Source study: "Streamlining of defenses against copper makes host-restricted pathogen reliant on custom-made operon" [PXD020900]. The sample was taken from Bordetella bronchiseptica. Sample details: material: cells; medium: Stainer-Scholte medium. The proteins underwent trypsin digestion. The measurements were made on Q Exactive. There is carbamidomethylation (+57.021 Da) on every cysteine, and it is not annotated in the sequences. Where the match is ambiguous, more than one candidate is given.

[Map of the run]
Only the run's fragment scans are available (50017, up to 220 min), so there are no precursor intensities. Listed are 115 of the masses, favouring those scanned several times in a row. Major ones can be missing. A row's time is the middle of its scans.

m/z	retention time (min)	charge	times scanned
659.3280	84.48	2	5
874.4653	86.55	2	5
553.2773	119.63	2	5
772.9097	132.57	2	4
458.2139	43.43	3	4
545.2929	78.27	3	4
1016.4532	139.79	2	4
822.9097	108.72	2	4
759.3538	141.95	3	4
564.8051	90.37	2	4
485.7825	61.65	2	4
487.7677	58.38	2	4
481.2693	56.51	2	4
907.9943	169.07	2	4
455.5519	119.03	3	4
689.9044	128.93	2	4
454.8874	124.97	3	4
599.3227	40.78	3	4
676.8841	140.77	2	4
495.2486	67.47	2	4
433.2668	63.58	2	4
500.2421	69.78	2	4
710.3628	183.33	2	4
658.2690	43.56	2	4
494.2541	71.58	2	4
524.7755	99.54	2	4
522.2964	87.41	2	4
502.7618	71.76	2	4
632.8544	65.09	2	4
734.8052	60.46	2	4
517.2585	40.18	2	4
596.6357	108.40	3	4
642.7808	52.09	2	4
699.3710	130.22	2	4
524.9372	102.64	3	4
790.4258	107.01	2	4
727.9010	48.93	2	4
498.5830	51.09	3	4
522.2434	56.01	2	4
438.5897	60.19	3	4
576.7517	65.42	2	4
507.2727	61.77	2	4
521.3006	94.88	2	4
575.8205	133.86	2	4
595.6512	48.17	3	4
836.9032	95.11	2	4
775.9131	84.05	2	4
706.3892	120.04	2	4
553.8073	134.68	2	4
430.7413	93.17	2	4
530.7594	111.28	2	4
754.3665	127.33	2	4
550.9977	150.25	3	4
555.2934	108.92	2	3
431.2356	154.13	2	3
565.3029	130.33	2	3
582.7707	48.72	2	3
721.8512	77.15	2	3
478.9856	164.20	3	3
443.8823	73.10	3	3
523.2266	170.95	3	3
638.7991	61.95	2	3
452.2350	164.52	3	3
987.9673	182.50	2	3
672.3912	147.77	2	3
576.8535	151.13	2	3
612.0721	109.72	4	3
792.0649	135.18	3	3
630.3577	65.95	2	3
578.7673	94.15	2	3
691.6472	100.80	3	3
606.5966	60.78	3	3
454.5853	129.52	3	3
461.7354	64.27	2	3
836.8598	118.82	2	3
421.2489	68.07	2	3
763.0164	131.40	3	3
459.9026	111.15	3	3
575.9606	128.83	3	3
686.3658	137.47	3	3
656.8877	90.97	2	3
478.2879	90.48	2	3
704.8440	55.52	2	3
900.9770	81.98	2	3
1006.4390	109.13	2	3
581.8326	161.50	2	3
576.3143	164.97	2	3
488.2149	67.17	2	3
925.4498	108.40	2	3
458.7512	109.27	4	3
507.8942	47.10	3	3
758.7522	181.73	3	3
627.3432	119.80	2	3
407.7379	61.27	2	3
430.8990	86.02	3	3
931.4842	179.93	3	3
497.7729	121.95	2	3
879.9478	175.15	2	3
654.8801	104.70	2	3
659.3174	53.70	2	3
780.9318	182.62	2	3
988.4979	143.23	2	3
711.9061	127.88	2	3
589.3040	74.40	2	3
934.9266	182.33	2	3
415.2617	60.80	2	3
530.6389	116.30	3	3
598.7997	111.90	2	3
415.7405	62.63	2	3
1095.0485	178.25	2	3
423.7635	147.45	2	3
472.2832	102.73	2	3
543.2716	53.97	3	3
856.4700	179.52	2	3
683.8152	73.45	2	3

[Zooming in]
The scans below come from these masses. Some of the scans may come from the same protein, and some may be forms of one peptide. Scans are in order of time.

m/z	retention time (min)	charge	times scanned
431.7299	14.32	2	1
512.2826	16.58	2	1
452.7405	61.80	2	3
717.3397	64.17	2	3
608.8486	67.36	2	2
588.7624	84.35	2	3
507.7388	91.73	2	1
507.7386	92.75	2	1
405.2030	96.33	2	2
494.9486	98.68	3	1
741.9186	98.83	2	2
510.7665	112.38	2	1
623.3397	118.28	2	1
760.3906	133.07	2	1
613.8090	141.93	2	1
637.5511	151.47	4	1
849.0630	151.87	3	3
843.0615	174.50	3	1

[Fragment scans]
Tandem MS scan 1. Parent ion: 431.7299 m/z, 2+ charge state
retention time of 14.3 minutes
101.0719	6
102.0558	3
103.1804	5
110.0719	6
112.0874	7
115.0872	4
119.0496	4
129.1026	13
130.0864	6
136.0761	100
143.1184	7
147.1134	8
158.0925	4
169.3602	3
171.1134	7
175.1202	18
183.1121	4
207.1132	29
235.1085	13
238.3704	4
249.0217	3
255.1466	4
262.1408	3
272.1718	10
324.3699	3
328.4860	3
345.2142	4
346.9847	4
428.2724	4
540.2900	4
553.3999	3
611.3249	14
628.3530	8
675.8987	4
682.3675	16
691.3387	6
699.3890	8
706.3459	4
Peak labels:
y(1) 175.12
y(2) 272.17
y(3) 428.27
y(5) 628.35
y(6) 699.39
b(2) 235.11
y(1)-NH3 158.09
y(2)-NH3 255.15
y(4)-NH3 540.29
y(5)-NH3 611.32
y(6)-NH3 682.37
a(2) 207.11
imm(E) 102.06
imm(R-NH3) 112.09
imm(Y) 136.08
Proposed peptides: {"YAAERPR": "high, 99%"}

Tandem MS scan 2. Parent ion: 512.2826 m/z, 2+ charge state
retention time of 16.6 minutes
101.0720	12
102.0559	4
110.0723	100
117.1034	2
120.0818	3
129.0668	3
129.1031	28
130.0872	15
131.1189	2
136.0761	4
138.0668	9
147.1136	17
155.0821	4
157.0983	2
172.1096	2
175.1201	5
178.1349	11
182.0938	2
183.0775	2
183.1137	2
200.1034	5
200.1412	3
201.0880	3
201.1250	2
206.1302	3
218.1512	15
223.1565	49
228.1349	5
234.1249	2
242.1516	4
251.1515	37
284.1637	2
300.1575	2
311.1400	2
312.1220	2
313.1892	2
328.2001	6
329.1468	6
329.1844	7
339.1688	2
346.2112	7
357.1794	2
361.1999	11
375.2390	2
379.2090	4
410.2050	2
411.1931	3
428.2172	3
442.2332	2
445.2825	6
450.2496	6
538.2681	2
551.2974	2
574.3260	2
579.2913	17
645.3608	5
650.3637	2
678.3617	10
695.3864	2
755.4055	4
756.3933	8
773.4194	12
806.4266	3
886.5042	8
Peak labels:
y(1) 147.11
y(2) 218.15
y(3) 346.21
y(4) 445.28
y(5) 574.33
y(6) 645.36
y(7) 773.42
y(8) 886.50
b(2) 251.15
b(3) 379.21
b(4) 450.25
b(5) 579.29
b(6) 678.36
b(7) 806.43
y(1)-H2O 129.10
y(1)-NH3 130.09
y(2)-H2O 200.14
y(2)-NH3 201.13
y(3)-H2O 328.20
y(3)-NH3 329.18
y(7)-H2O 755.41
y(7)-NH3 756.39
b(3)-H2O 361.20
a(2) 223.16
a(5) 551.30
a(6) 650.36
int(QA-CO) 172.11
int(AE-H2O) 183.08
int(QA) 200.10
int(AE) 201.09
int(VQ) 228.13
int(LQ) 242.15
int(AEV) 300.16
int(LQA) 313.19
int(QAE) 329.15
int(EVQ-H2O) 339.17
int(EVQ) 357.18
int(QAEV) 428.22
int(LQAE) 442.23
imm(Q) 101.07
imm(E) 102.06
imm(H) 110.07
Proposed peptides: {"HLQAEVQAK": "high, 99%"}

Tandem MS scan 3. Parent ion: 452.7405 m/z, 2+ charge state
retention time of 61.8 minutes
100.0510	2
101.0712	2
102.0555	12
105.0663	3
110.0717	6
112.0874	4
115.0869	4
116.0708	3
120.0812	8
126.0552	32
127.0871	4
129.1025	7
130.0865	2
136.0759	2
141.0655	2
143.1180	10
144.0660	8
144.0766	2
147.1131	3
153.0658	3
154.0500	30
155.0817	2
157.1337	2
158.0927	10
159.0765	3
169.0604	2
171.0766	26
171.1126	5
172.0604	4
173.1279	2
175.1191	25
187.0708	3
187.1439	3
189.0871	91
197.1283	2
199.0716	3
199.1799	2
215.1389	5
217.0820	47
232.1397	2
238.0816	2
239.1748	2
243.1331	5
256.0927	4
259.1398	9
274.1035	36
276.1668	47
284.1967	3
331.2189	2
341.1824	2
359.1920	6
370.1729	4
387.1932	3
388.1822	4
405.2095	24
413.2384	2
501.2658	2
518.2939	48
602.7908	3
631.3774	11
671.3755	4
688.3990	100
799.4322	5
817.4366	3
Peak labels:
y(1) 175.12
y(2) 276.17
y(3) 405.21
y(4) 518.29
y(5) 631.38
y(6) 688.40
y(7) 817.44
b(2) 217.08
b(3) 274.10
y(1)-NH3 158.09
y(2)-NH3 259.14
y(3)-NH3 388.18
y(4)-NH3 501.27
y(6)-NH3 671.38
y(7)-H2O 799.43
b(2)-H2O 199.07
b(3)-H2O 256.09
a(2) 189.09
int(GL-CO) 143.12
int(EG-CO) 159.08
int(EG-H2O) 169.06
int(GL) 171.11
int(EG) 187.07
int(IE-CO) 215.14
int(IE) 243.13
int(GLI) 284.20
int(EGLI) 413.24
imm(E) 102.06
imm(R-NH3) 112.09
Proposed peptides: {"SEGLIETR": "high, 99%"}

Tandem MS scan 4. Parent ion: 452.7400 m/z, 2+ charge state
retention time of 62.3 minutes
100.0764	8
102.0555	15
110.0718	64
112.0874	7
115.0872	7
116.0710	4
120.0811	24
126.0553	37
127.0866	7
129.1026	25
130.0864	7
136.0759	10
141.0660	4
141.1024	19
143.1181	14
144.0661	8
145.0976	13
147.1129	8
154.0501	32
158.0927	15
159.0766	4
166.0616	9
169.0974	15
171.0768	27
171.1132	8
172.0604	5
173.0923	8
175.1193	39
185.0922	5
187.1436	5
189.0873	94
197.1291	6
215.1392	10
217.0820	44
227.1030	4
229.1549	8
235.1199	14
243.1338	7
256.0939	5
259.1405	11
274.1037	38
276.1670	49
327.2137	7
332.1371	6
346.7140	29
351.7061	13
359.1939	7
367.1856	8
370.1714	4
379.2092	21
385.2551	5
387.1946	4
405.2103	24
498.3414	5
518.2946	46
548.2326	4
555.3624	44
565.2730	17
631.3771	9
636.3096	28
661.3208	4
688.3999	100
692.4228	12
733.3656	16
The same precursor as scan 3. Shared peaks include scan 3's b(2), b(3), y(1), y(2), y(3), y(4), y(5) and y(6).
Peak labels:
y(1) 175.12
y(2) 276.17
y(3) 405.21
y(4) 518.29
y(5) 631.38
y(6) 688.40
b(2) 217.08
b(3) 274.10
y(1)-NH3 158.09
y(2)-NH3 259.14
b(3)-H2O 256.09
a(2) 189.09
int(GL-CO) 143.12
int(GL) 171.11
int(IE-CO) 215.14
int(IE) 243.13
imm(E) 102.06
imm(R-NH3) 112.09
Proposed peptides: {"SEGLIETR": "high, 99%"}
Likely interfering peptide: ATPAADFGR (2+, m/z 453.23): b(2) 173.09, y(3) 379.21, y(5) 565.27, y(6) 636.31, y(7) 733.37

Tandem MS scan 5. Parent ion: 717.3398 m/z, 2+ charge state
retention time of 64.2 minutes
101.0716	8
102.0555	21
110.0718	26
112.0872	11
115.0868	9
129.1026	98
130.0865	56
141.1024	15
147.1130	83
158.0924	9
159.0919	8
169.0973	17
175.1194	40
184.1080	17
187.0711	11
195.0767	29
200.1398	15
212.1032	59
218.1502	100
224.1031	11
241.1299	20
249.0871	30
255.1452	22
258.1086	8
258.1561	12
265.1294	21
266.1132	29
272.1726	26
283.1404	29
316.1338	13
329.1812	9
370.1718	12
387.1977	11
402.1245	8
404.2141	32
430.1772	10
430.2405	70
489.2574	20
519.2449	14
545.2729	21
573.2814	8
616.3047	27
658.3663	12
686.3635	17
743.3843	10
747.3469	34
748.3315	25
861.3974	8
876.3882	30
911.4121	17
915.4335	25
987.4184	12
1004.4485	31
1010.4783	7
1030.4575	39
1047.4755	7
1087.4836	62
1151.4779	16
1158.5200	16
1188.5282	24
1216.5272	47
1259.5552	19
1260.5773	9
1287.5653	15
Peak labels:
y(1) 147.11
y(2) 218.15
y(4) 404.21
y(5) 519.24
y(9) 861.40
y(10) 1047.48
b(2) 258.16
b(3) 387.20
b(4) 573.28
b(5) 686.36
b(6) 743.38
b(8) 915.43
b(9) 1030.46
b(10) 1087.48
b(11) 1216.53
b(12) 1287.57
y(1)-H2O 129.10
y(1)-NH3 130.09
y(2)-H2O 200.14
y(3)-H2O 329.18
b(2)-NH3 241.13
b(3)-NH3 370.17
a(5) 658.37
a(11) 1188.53
int(GEA) 258.11
imm(E) 102.06
imm(R-NH3) 112.09
imm(W) 159.09
Proposed peptides: {"TREWLGGDDGEAK": "high, 99%"}
Likely interfering peptide: NPAM[Oxidation]QEMADSAPR (2+, m/z 717.31): y(1) 175.12, b(2) 212.10, y(2) 272.17, b(3) 283.14, b(4) 430.18, y(4) 430.24, y(6) 616.30, y(7) 747.35, y(8) 876.39, y(9) 1004.45, y(10) 1151.48

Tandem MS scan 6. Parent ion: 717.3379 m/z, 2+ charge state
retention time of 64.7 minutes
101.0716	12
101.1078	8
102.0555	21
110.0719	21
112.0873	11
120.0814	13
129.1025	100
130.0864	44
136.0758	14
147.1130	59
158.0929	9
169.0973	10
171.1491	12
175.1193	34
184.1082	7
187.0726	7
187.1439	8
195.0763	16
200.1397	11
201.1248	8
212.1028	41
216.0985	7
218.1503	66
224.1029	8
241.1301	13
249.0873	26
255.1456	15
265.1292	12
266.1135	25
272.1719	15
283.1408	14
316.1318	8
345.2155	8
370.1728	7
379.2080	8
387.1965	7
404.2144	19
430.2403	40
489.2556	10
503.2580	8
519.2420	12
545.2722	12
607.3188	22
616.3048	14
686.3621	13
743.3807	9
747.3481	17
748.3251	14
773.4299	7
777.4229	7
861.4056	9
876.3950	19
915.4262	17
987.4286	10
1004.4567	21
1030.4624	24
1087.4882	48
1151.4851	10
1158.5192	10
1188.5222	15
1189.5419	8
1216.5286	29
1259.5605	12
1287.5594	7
Same precursor as scan 5. The peaks in common include scan 5's b(10), b(11), b(12), y(1), y(2), y(4), y(5) and y(9).
Peak labels:
y(1) 147.11
y(2) 218.15
y(4) 404.21
y(5) 519.24
y(9) 861.41
b(3) 387.20
b(5) 686.36
b(6) 743.38
b(8) 915.43
b(9) 1030.46
b(10) 1087.49
b(11) 1216.53
b(12) 1287.56
y(1)-H2O 129.10
y(1)-NH3 130.09
y(2)-H2O 200.14
y(2)-NH3 201.12
y(11)-H2O 1158.52
b(2)-NH3 241.13
b(3)-NH3 370.17
a(11) 1188.52
a(12) 1259.56
imm(K) 101.11
imm(E) 102.06
imm(R-NH3) 112.09
Proposed peptides: {"TREWLGGDDGEAK": "high, 99%"}
Likely interfering peptide: NPAM[Oxidation]QEMADSAPR (2+, m/z 717.31): y(1) 175.12, b(2) 212.10, y(2) 272.17, b(3) 283.14, y(4) 430.24, y(5) 545.27, y(6) 616.30, y(7) 747.35, y(8) 876.40, y(10) 1151.49

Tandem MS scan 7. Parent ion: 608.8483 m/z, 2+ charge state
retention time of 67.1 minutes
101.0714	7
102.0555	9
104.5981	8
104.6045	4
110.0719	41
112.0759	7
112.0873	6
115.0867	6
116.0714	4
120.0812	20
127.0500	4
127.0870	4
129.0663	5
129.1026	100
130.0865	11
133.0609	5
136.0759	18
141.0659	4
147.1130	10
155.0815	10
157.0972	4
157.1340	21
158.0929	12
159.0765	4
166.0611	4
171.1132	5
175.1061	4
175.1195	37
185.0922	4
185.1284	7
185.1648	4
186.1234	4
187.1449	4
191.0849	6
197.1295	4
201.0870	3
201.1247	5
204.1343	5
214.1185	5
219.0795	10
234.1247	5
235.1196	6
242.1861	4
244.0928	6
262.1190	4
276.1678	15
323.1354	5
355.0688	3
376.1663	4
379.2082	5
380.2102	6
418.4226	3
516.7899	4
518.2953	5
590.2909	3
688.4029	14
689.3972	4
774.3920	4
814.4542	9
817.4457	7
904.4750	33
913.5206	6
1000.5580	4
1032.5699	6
Relative to scan 3, the neutral mass is about 312.22 Da heavier. Recurring here: scan 3's y(1), y(2), y(4), y(6) and y(7).
Peak labels:
y(1) 175.12
y(2) 276.17
y(4) 518.30
y(6) 688.40
y(7) 817.45
y(8) 904.48
y(9) 1032.57
y(9)(2+) 516.79
b(2) 185.13
y(1)-NH3 158.09
a(2) 157.13
imm(E) 102.06
imm(R-NH3) 112.09
Proposed peptides: {"ALKSEGLIETR": "high, 99%"}

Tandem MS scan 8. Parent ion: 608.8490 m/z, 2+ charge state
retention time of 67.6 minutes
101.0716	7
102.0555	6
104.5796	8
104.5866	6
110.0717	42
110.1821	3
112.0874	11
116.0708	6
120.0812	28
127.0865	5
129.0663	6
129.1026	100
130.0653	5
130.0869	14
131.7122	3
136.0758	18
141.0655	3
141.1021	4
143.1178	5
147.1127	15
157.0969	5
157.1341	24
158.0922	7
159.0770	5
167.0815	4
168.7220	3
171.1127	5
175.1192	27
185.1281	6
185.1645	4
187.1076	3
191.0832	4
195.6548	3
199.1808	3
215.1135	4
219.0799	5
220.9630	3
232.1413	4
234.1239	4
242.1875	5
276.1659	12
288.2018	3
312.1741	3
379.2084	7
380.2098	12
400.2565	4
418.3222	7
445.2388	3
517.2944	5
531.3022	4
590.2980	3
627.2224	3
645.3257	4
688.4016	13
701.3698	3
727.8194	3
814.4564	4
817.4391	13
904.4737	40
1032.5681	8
Same precursor as scan 7. Recurring here: that scan's b(2), y(1), y(2), y(6), y(7), y(8) and y(9).
Peak labels:
y(1) 175.12
y(2) 276.17
y(6) 688.40
y(7) 817.44
y(8) 904.47
y(9) 1032.57
b(2) 185.13
b(4) 400.26
y(1)-NH3 158.09
a(2) 157.13
imm(E) 102.06
imm(R-NH3) 112.09
Proposed peptides: {"ALKSEGLIETR": "high, 99%"}

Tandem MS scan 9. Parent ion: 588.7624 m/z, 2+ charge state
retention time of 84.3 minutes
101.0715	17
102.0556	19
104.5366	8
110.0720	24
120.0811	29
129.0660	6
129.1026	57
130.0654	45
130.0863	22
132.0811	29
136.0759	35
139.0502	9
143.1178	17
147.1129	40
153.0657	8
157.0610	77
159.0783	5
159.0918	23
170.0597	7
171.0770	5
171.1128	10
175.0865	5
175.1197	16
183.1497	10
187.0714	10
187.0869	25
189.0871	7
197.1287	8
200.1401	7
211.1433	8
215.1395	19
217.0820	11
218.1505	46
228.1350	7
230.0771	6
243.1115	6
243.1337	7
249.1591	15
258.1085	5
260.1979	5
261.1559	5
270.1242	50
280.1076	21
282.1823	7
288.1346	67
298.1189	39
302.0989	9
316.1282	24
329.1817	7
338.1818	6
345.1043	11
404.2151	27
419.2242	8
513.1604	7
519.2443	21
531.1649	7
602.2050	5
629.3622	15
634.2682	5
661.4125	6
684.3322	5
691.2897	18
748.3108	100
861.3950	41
Relative to scan 6, the neutral mass is about 257.15 Da lighter. Shared peaks include scan 6's y(1), y(2), y(4), y(5) and y(9).
Peak labels:
y(1) 147.11
y(2) 218.15
y(4) 404.22
y(5) 519.24
y(6) 634.27
y(7) 691.29
y(8) 748.31
y(9) 861.40
b(2) 316.13
y(1)-H2O 129.10
y(1)-NH3 130.09
y(2)-H2O 200.14
y(3)-H2O 329.18
b(2)-H2O 298.12
a(1) 102.06
a(2) 288.13
int(LG-CO) 143.12
int(GE-CO) 159.08
int(LG) 171.11
int(GE) 187.07
int(LGG) 228.14
int(GGD) 230.08
int(GEA) 258.11
int(DGE) 302.10
int(GGDD) 345.10
imm(W) 159.09
Proposed peptides: {"EWLGGDDGEAK": "high, 99%"}

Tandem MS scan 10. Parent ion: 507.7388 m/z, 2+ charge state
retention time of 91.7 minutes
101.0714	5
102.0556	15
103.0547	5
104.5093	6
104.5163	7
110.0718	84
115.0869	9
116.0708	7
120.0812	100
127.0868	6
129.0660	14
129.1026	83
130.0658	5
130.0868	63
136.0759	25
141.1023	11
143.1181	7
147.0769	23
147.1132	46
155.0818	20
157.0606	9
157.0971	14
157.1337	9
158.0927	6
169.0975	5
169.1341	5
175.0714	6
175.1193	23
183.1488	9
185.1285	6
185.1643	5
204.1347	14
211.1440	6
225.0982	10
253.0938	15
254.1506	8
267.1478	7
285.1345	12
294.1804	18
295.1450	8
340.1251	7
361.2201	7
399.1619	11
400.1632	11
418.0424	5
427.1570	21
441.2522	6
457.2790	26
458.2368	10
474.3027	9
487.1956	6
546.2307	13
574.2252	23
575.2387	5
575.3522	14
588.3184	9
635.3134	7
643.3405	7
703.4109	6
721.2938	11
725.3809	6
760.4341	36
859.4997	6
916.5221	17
Peak labels:
y(1) 147.11
y(2) 294.18
y(3) 441.25
y(4) 588.32
y(5) 725.38
b(2) 175.07
b(4) 427.16
b(5) 574.23
b(6) 721.29
y(1)-H2O 129.10
y(1)-NH3 130.09
b(2)-H2O 157.06
a(2) 147.08
a(4) 399.16
a(5) 546.23
int(DH-CO) 225.10
int(DH) 253.09
int(FF-CO) 267.15
int(HF) 285.13
int(FF) 295.15
int(SDH) 340.13
int(DHF) 400.16
int(SDHF) 487.20
imm(H) 110.07
imm(F) 120.08
Proposed peptides: {"SSDHFFFK": "high, 99%"}

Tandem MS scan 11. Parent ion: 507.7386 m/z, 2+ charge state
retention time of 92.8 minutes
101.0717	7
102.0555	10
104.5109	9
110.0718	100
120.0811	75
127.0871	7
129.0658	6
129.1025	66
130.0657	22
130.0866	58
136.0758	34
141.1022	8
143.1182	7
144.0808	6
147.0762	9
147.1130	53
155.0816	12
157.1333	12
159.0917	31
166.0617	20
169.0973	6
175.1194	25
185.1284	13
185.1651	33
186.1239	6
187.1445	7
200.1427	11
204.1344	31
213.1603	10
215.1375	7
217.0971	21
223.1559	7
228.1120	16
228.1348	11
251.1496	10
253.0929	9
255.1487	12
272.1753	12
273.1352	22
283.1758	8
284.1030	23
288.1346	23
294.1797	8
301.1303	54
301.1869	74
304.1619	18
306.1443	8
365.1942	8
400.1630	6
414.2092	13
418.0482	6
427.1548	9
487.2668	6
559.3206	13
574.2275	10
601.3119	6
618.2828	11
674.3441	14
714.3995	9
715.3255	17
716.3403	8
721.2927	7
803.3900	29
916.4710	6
Same precursor as scan 10. The peaks in common include that scan's b(4), b(5), b(6), y(1) and y(2).
Peak labels:
y(1) 147.11
y(2) 294.18
b(4) 427.15
b(5) 574.23
b(6) 721.29
y(1)-H2O 129.10
y(1)-NH3 130.09
a(2) 147.08
int(DHF) 400.16
imm(H) 110.07
imm(F) 120.08
Proposed peptides: {"SSDHFFFK": "high, 98%"}

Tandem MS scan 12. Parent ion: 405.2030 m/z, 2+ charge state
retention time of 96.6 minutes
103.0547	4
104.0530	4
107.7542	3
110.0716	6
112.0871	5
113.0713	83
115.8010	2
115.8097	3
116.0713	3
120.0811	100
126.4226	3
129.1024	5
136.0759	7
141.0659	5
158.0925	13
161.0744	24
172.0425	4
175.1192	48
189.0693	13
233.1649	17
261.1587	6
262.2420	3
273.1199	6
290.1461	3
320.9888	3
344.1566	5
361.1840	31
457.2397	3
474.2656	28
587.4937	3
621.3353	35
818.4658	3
Peak labels:
y(1) 175.12
y(2) 290.15
y(3) 361.18
y(4) 474.27
y(5) 621.34
b(2) 189.07
y(1)-NH3 158.09
y(2)-NH3 273.12
y(3)-NH3 344.16
y(4)-NH3 457.24
a(2) 161.07
int(FL-CO) 233.16
int(FL) 261.16
imm(M) 104.05
imm(R-NH3) 112.09
imm(F) 120.08
Proposed peptides: {"GMFLADR": "high, 99%"}

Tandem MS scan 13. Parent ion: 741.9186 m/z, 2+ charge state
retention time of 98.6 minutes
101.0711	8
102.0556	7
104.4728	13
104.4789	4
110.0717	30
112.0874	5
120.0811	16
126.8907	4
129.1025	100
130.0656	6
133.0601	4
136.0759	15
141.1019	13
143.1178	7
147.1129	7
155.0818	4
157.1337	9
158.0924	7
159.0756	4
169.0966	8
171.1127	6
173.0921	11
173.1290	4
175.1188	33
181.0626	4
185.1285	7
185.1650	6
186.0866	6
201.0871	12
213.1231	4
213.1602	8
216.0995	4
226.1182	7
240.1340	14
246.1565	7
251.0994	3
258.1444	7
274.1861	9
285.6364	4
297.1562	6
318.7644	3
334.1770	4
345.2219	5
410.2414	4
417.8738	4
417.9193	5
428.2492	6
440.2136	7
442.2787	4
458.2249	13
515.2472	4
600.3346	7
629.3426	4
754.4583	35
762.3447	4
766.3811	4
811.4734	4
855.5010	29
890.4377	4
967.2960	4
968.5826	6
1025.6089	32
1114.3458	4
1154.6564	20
Peak labels:
y(1) 175.12
y(2) 246.16
y(3) 345.22
y(7) 754.46
y(8) 855.50
y(8)(2+) 428.25
y(9) 968.58
y(10) 1025.61
y(11) 1154.66
b(2) 201.09
b(4) 458.22
b(5) 515.25
y(1)-NH3 158.09
b(4)-H2O 440.21
a(2) 173.09
int(PQA) 297.16
int(PQAL) 410.24
imm(Q) 101.07
imm(E) 102.06
imm(R-NH3) 112.09
Proposed peptides: {"AEKEGITPQALVAR": "high, 99%"}

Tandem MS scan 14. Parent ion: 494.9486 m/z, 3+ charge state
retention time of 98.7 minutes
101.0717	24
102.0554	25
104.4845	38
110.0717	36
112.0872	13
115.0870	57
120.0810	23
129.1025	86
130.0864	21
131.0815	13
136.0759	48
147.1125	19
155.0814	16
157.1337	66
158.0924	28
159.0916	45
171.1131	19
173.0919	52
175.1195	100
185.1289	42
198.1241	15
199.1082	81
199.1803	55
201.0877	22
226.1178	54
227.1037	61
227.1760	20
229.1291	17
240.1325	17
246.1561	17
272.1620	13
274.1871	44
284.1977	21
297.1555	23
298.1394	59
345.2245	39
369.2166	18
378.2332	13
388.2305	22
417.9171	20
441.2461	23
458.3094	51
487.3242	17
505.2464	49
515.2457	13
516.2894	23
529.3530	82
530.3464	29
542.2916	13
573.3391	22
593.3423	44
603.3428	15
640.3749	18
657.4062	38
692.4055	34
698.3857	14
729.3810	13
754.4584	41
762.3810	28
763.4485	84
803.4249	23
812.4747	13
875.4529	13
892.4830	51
Same neutral mass as scan 13, in a different charge state and at about the same time. The peaks in common include that scan's b(2), b(5), y(1), y(2), y(3) and y(7).
Peak labels:
y(1) 175.12
y(2) 246.16
y(3) 345.22
y(4) 458.31
y(5) 529.35
y(6) 657.41
y(7) 754.46
b(2) 201.09
b(5) 515.25
b(7) 729.38
y(1)-NH3 158.09
y(2)-NH3 229.13
y(6)-NH3 640.37
y(7)-NH3(2+) 369.22
a(2) 173.09
int(GIT) 272.16
int(ALV) 284.20
int(PQA) 297.16
imm(Q) 101.07
imm(E) 102.06
imm(R-NH3) 112.09
Proposed peptides: {"AEKEGITPQALVAR": "high, 99%"}

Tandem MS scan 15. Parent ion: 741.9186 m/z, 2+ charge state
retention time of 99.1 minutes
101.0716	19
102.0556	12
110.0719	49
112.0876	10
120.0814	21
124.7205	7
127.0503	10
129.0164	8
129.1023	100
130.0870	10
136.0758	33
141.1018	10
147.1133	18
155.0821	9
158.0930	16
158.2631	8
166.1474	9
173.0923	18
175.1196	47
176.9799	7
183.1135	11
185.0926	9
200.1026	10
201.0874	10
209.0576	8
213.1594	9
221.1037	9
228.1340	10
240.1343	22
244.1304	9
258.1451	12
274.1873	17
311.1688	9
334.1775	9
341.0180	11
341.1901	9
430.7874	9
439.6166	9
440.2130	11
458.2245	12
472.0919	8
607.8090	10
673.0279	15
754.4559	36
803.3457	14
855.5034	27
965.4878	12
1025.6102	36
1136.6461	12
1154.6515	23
Same precursor as scan 13. Shared peaks include scan 13's b(2), b(4), y(1), y(7), y(8), y(10) and y(11).
Peak labels:
y(1) 175.12
y(7) 754.46
y(8) 855.50
y(10) 1025.61
y(11) 1154.65
b(2) 201.09
b(4) 458.22
y(1)-NH3 158.09
y(11)-H2O 1136.65
b(3)-H2O 311.17
b(4)-H2O 440.21
a(2) 173.09
imm(Q) 101.07
imm(E) 102.06
imm(R-NH3) 112.09
Proposed peptides: {"AEKEGITPQALVAR": "fairly high, 90%"}

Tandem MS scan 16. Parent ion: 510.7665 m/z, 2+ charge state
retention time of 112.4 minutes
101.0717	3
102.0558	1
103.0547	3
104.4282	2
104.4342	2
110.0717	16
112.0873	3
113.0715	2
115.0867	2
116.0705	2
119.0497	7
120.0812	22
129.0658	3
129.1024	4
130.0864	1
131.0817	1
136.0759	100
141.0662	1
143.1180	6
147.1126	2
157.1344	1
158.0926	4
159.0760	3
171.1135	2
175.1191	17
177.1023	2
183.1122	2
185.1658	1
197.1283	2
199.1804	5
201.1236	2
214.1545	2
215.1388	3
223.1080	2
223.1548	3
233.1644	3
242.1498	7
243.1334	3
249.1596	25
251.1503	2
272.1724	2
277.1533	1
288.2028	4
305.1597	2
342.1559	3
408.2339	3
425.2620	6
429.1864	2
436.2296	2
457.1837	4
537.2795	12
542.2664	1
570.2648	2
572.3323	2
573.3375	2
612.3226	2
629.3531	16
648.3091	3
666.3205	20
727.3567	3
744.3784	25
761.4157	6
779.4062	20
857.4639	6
Peak labels:
y(1) 175.12
y(2) 288.20
y(3) 425.26
y(4) 572.33
y(5) 629.35
y(6) 744.38
y(7) 857.46
b(2) 277.15
y(1)-NH3 158.09
y(3)-NH3 408.23
y(5)-NH3 612.32
y(6)-NH3 727.36
a(2) 249.16
int(HI-CO) 223.15
int(HI) 251.15
int(GFH) 342.16
int(DGFH) 457.18
imm(H) 110.07
imm(R-NH3) 112.09
imm(F) 120.08
imm(Y) 136.08
Proposed peptides: {"YLDGFHIR": "high, 99%"}
Likely interfering peptide: AGIIETNFR (2+, m/z 510.78): b(2) 129.07, b(3) 242.15, y(3) 436.23, y(4) 537.28, y(5) 666.32, y(6) 779.41

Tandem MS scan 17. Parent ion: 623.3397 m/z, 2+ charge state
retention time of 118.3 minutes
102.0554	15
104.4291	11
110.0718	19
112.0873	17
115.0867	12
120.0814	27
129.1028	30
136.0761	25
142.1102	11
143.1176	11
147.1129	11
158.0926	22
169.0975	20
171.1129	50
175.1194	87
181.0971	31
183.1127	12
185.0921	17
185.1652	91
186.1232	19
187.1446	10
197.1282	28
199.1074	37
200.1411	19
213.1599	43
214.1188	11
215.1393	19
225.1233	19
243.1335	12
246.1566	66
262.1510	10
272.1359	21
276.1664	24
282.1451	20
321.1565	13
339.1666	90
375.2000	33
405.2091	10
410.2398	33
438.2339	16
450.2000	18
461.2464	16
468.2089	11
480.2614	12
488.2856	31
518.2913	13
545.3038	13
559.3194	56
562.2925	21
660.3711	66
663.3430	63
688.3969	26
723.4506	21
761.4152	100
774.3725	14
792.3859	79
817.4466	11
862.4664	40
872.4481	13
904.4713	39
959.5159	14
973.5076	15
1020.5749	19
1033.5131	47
Against scan 3, this peptide measures about 341.20 Da heavier. Recurring here: scan 3's y(1), y(2), y(3), y(4), y(6) and y(7).
Peak labels:
y(1) 175.12
y(2) 276.17
y(3) 405.21
y(4) 518.29
y(6) 688.40
y(7) 817.45
y(8) 904.47
y(9) 1033.51
b(2) 213.16
y(1)-NH3 158.09
a(2) 185.17
imm(E) 102.06
imm(R-NH3) 112.09
Proposed peptides: {"VLESEGLIETR": "high, 99%"}
Likely interfering peptide: QLNVETTAQSR (2+, m/z 623.82): y(2) 262.15, y(4) 461.25, y(5) 562.29, y(6) 663.34, y(7) 792.39

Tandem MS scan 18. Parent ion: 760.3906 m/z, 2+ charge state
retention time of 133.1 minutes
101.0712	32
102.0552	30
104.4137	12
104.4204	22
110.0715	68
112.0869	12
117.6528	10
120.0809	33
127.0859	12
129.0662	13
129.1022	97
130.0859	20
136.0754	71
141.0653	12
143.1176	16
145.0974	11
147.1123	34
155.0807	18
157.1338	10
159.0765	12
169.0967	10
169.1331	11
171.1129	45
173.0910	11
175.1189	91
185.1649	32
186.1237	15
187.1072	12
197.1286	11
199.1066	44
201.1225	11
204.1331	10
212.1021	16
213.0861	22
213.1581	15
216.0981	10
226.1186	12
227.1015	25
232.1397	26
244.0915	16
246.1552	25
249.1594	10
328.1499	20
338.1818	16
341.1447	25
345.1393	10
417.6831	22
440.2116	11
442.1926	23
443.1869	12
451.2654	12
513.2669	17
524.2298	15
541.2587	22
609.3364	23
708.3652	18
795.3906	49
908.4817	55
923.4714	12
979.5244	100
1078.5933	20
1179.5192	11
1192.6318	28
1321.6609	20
Peak labels:
y(1) 175.12
y(2) 338.18
y(3) 451.27
y(5) 708.37
y(6) 795.39
y(7) 908.48
y(8) 979.52
y(9) 1078.59
y(10) 1192.63
y(11) 1321.66
b(2) 199.11
b(3) 328.15
b(4) 442.19
b(5) 541.26
b(5)-NH3 524.23
a(2) 171.11
a(5) 513.27
int(LS) 201.12
int(SQ) 216.10
int(PE) 227.10
int(EN) 244.09
int(PEN) 341.14
int(SQE) 345.14
int(PENV) 440.21
imm(Q) 101.07
imm(E) 102.06
imm(R-NH3) 112.09
imm(Y) 136.08
Proposed peptides: {"TPENVALSQEIYR": "high, 99%"}

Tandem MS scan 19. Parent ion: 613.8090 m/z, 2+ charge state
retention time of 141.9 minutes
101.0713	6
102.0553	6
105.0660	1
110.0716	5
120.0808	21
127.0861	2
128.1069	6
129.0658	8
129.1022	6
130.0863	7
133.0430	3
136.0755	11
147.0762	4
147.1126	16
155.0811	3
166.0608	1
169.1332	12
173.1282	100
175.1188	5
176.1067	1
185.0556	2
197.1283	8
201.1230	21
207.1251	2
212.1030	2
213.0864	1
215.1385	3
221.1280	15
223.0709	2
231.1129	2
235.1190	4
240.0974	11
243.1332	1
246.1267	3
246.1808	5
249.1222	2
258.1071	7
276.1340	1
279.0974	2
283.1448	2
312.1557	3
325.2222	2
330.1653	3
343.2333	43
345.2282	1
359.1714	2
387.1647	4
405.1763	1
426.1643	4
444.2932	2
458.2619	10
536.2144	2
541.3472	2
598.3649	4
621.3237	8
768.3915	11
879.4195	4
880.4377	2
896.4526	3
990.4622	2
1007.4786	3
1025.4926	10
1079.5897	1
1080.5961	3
Peak labels:
y(1) 147.11
y(2) 246.18
y(3) 343.23
y(4) 458.26
y(5) 621.32
y(6) 768.39
y(7) 896.45
y(8) 1025.49
b(2) 201.12
b(3) 330.17
y(1)-H2O 129.10
y(1)-NH3 130.09
y(3)-H2O 325.22
y(7)-NH3 879.42
y(8)-H2O 1007.48
b(3)-H2O 312.16
a(2) 173.13
int(PV-CO) 169.13
int(PV) 197.13
int(DP) 213.09
int(IE-CO) 215.14
int(EQ-H2O) 240.10
int(IE) 243.13
int(EQ) 258.11
int(QF) 276.13
int(YD) 279.10
int(EQF-H2O) 387.16
int(EQF) 405.18
int(FYD) 426.16
imm(Q) 101.07
imm(E) 102.06
imm(F) 120.08
imm(Y) 136.08
Proposed peptides: {"SIEQFYDPVK picked at isotope +1": "high, 99%"}

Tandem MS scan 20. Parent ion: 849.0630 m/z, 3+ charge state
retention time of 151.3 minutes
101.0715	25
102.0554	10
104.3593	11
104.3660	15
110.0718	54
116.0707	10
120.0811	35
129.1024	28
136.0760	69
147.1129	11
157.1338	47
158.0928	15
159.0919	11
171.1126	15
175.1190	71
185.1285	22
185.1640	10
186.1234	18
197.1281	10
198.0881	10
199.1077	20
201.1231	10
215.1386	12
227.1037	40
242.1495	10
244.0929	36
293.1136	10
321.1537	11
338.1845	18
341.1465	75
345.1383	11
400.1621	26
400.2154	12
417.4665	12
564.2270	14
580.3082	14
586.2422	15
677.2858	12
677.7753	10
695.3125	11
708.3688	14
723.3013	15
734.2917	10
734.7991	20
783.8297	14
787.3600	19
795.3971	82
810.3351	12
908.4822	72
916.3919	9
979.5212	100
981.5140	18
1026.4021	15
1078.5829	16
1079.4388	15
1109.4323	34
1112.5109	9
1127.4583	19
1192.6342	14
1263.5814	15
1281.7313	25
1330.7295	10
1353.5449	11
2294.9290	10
Relative to scan 18, the neutral mass is about 1025.40 Da heavier. Shared peaks include scan 18's y(1), y(2), y(5), y(6), y(7), y(8), y(9) and y(10). Moved by the same mass: scan 18's b(3) to 1353.54 (b(11) here).
Peak labels:
y(1) 175.12
y(2) 338.18
y(4) 580.31
y(5) 708.37
y(6) 795.40
y(7) 908.48
y(8) 979.52
y(9) 1078.58
y(10) 1192.63
b(3) 400.16
b(4) 586.24
b(5) 723.30
b(6) 810.34
b(8) 1026.40
b(9) 1127.46
b(9)(2+) 564.23
b(11) 1353.54
b(11)(2+) 677.29
b(12)(2+) 734.29
b(13)(2+) 783.83
y(1)-NH3 158.09
y(2)-NH3 321.15
b(9)-H2O 1109.43
int(AL-CO) 157.13
int(VA) 171.11
int(AL) 185.13
int(TP) 199.11
int(LS) 201.12
int(PE) 227.10
int(EN) 244.09
int(PEN) 341.15
int(SQE) 345.14
imm(Q) 101.07
imm(E) 102.06
imm(H) 110.07
imm(F) 120.08
imm(Y) 136.08
imm(W) 159.09
Proposed peptides: {"FDHWHSTDTPENVALSQEIYR": "high, 99%"}

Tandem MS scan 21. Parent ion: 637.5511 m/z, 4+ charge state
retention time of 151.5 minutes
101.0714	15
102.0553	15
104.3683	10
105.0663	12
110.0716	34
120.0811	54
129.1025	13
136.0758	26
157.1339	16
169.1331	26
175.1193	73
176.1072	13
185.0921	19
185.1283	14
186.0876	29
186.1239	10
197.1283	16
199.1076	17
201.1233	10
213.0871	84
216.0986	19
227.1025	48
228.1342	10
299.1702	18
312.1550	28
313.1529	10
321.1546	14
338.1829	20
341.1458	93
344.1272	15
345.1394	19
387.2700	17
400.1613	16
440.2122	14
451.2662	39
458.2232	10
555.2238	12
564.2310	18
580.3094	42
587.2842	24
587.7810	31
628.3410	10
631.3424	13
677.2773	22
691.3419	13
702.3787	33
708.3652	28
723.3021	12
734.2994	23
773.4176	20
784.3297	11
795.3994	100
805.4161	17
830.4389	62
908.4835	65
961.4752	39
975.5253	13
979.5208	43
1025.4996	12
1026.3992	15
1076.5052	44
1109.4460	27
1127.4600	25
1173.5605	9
Peak labels:
y(1) 175.12
y(2) 338.18
y(3) 451.27
y(4) 580.31
y(5) 708.37
y(6) 795.40
y(7) 908.48
y(8) 979.52
b(3) 400.16
b(5) 723.30
b(8) 1026.40
b(9) 1127.46
b(9)(2+) 564.23
b(11)(2+) 677.28
b(12)(2+) 734.30
y(2)-NH3 321.15
y(5)-NH3 691.34
b(9)-H2O 1109.45
b(9)-H2O(2+) 555.22
int(AL-CO) 157.13
int(AL) 185.13
int(TP) 199.11
int(LS) 201.12
int(SQ) 216.10
int(PE) 227.10
int(PEN) 341.15
int(SQE) 345.14
int(PENV) 440.21
int(LSQE) 458.22
imm(Q) 101.07
imm(E) 102.06
imm(H) 110.07
imm(F) 120.08
imm(Y) 136.08
Proposed peptides: {"FDHWHSTDTPENVALSQEIYR picked at isotope +2": "high, 98%"}

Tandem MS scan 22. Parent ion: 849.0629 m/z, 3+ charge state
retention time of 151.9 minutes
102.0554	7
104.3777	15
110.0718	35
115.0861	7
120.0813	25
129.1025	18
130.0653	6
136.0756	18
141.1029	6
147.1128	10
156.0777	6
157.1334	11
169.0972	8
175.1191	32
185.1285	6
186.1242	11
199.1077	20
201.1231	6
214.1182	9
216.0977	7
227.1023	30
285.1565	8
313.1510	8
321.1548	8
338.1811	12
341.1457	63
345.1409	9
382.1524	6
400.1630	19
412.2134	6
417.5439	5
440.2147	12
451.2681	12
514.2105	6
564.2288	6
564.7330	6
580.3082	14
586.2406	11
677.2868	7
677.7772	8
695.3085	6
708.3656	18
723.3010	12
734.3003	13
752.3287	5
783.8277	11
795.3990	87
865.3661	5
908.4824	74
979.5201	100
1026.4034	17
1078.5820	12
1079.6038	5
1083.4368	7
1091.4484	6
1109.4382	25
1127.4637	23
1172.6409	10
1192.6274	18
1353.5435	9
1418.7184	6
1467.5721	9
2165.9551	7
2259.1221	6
The same precursor as scan 20. Recurring here: scan 20's y(2), y(4), y(5), y(6), y(7), y(8), y(9) and y(10).
Peak labels:
y(1) 175.12
y(2) 338.18
y(3) 451.27
y(4) 580.31
y(5) 708.37
y(6) 795.40
y(7) 908.48
y(8) 979.52
y(9) 1078.58
y(10) 1192.63
y(12) 1418.72
b(3) 400.16
b(4) 586.24
b(5) 723.30
b(8) 1026.40
b(9) 1127.46
b(9)(2+) 564.23
b(11) 1353.54
b(11)(2+) 677.29
b(12) 1467.57
b(12)(2+) 734.30
b(13)(2+) 783.83
y(2)-NH3 321.15
b(3)-H2O 382.15
b(9)-H2O 1109.44
a(5) 695.31
int(AL-CO) 157.13
int(AL) 185.13
int(NV-CO) 186.12
int(TP) 199.11
int(LS) 201.12
int(NV) 214.12
int(SQ) 216.10
int(PE) 227.10
int(NVA) 285.16
int(PEN) 341.15
int(SQE) 345.14
int(PENV) 440.21
imm(E) 102.06
imm(H) 110.07
imm(F) 120.08
imm(Y) 136.08
b(9)(2+) isotope 564.73
Proposed peptides: {"FDHWHSTDTPENVALSQEIYR": "high, 99%"}

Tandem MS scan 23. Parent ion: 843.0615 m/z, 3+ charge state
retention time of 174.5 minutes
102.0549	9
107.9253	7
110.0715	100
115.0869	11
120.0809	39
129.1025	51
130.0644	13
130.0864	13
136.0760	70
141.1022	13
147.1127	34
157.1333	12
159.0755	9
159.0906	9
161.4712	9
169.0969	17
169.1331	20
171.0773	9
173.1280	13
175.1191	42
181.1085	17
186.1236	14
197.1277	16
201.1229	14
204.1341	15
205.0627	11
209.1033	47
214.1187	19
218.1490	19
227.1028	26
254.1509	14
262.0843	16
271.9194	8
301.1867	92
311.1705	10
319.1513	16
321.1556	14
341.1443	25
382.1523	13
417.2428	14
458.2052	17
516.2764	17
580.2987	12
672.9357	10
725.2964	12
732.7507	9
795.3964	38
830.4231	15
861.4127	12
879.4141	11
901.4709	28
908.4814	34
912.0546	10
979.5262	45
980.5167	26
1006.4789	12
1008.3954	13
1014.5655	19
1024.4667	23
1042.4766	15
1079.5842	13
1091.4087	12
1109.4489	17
Peak labels:
y(1) 175.12
y(4) 580.30
y(6) 795.40
y(7) 908.48
y(8) 979.53
b(3) 382.15
b(8) 1008.40
b(9) 1109.45
b(12)(2+) 725.30
y(2)-NH3 321.16
int(PEN) 341.14
imm(E) 102.05
imm(H) 110.07
imm(F) 120.08
imm(Y) 136.08
imm(W) 159.09
Proposed peptides: {"FD[Dehydrated]HWHSTDTPENVALSQEIYR": "very low, 30%", "FDHWHSTD[Dehydrated]TPENVALSQEIYR": "very low, 5%"}

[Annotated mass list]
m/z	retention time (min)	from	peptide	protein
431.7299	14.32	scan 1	YAAERPR	metG
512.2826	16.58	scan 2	HLQAEVQAK	metG
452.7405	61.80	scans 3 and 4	SEGLIETR	metG
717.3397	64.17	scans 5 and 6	TREWLGGDDGEAK	metG
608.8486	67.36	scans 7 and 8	ALKSEGLIETR	metG
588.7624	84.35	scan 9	EWLGGDDGEAK	metG
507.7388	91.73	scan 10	SSDHFFFK	metG
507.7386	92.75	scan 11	SSDHFFFK	metG
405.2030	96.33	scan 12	GMFLADR	metG
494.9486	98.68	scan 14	AEKEGITPQALVAR	metG
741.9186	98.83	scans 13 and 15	AEKEGITPQALVAR	metG
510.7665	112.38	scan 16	YLDGFHIR	metG
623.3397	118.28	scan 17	VLESEGLIETR	a variant or close relative of metG
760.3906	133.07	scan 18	TPENVALSQEIYR	metG
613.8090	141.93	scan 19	SIEQFYDPVK picked at isotope +1	metG
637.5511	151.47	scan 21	FDHWHSTDTPENVALSQEIYR picked at isotope +2	metG
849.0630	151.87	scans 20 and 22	FDHWHSTDTPENVALSQEIYR	metG
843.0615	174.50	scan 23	FD[Dehydrated]HWHSTDTPENVALSQEIYR (only a guess)	metG, if the peptide is right

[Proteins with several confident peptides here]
- Scans 1, 2, 3, 4, 5, 6, 7, 8, 9, 10, 11, 12, 13, 14, 15, 16, 17, 18, 19, 20, 21 and 22: 14 peptides of Methionine--tRNA ligase (metG, Q7WP45) or of its close relatives. Scan 23 may belong here too.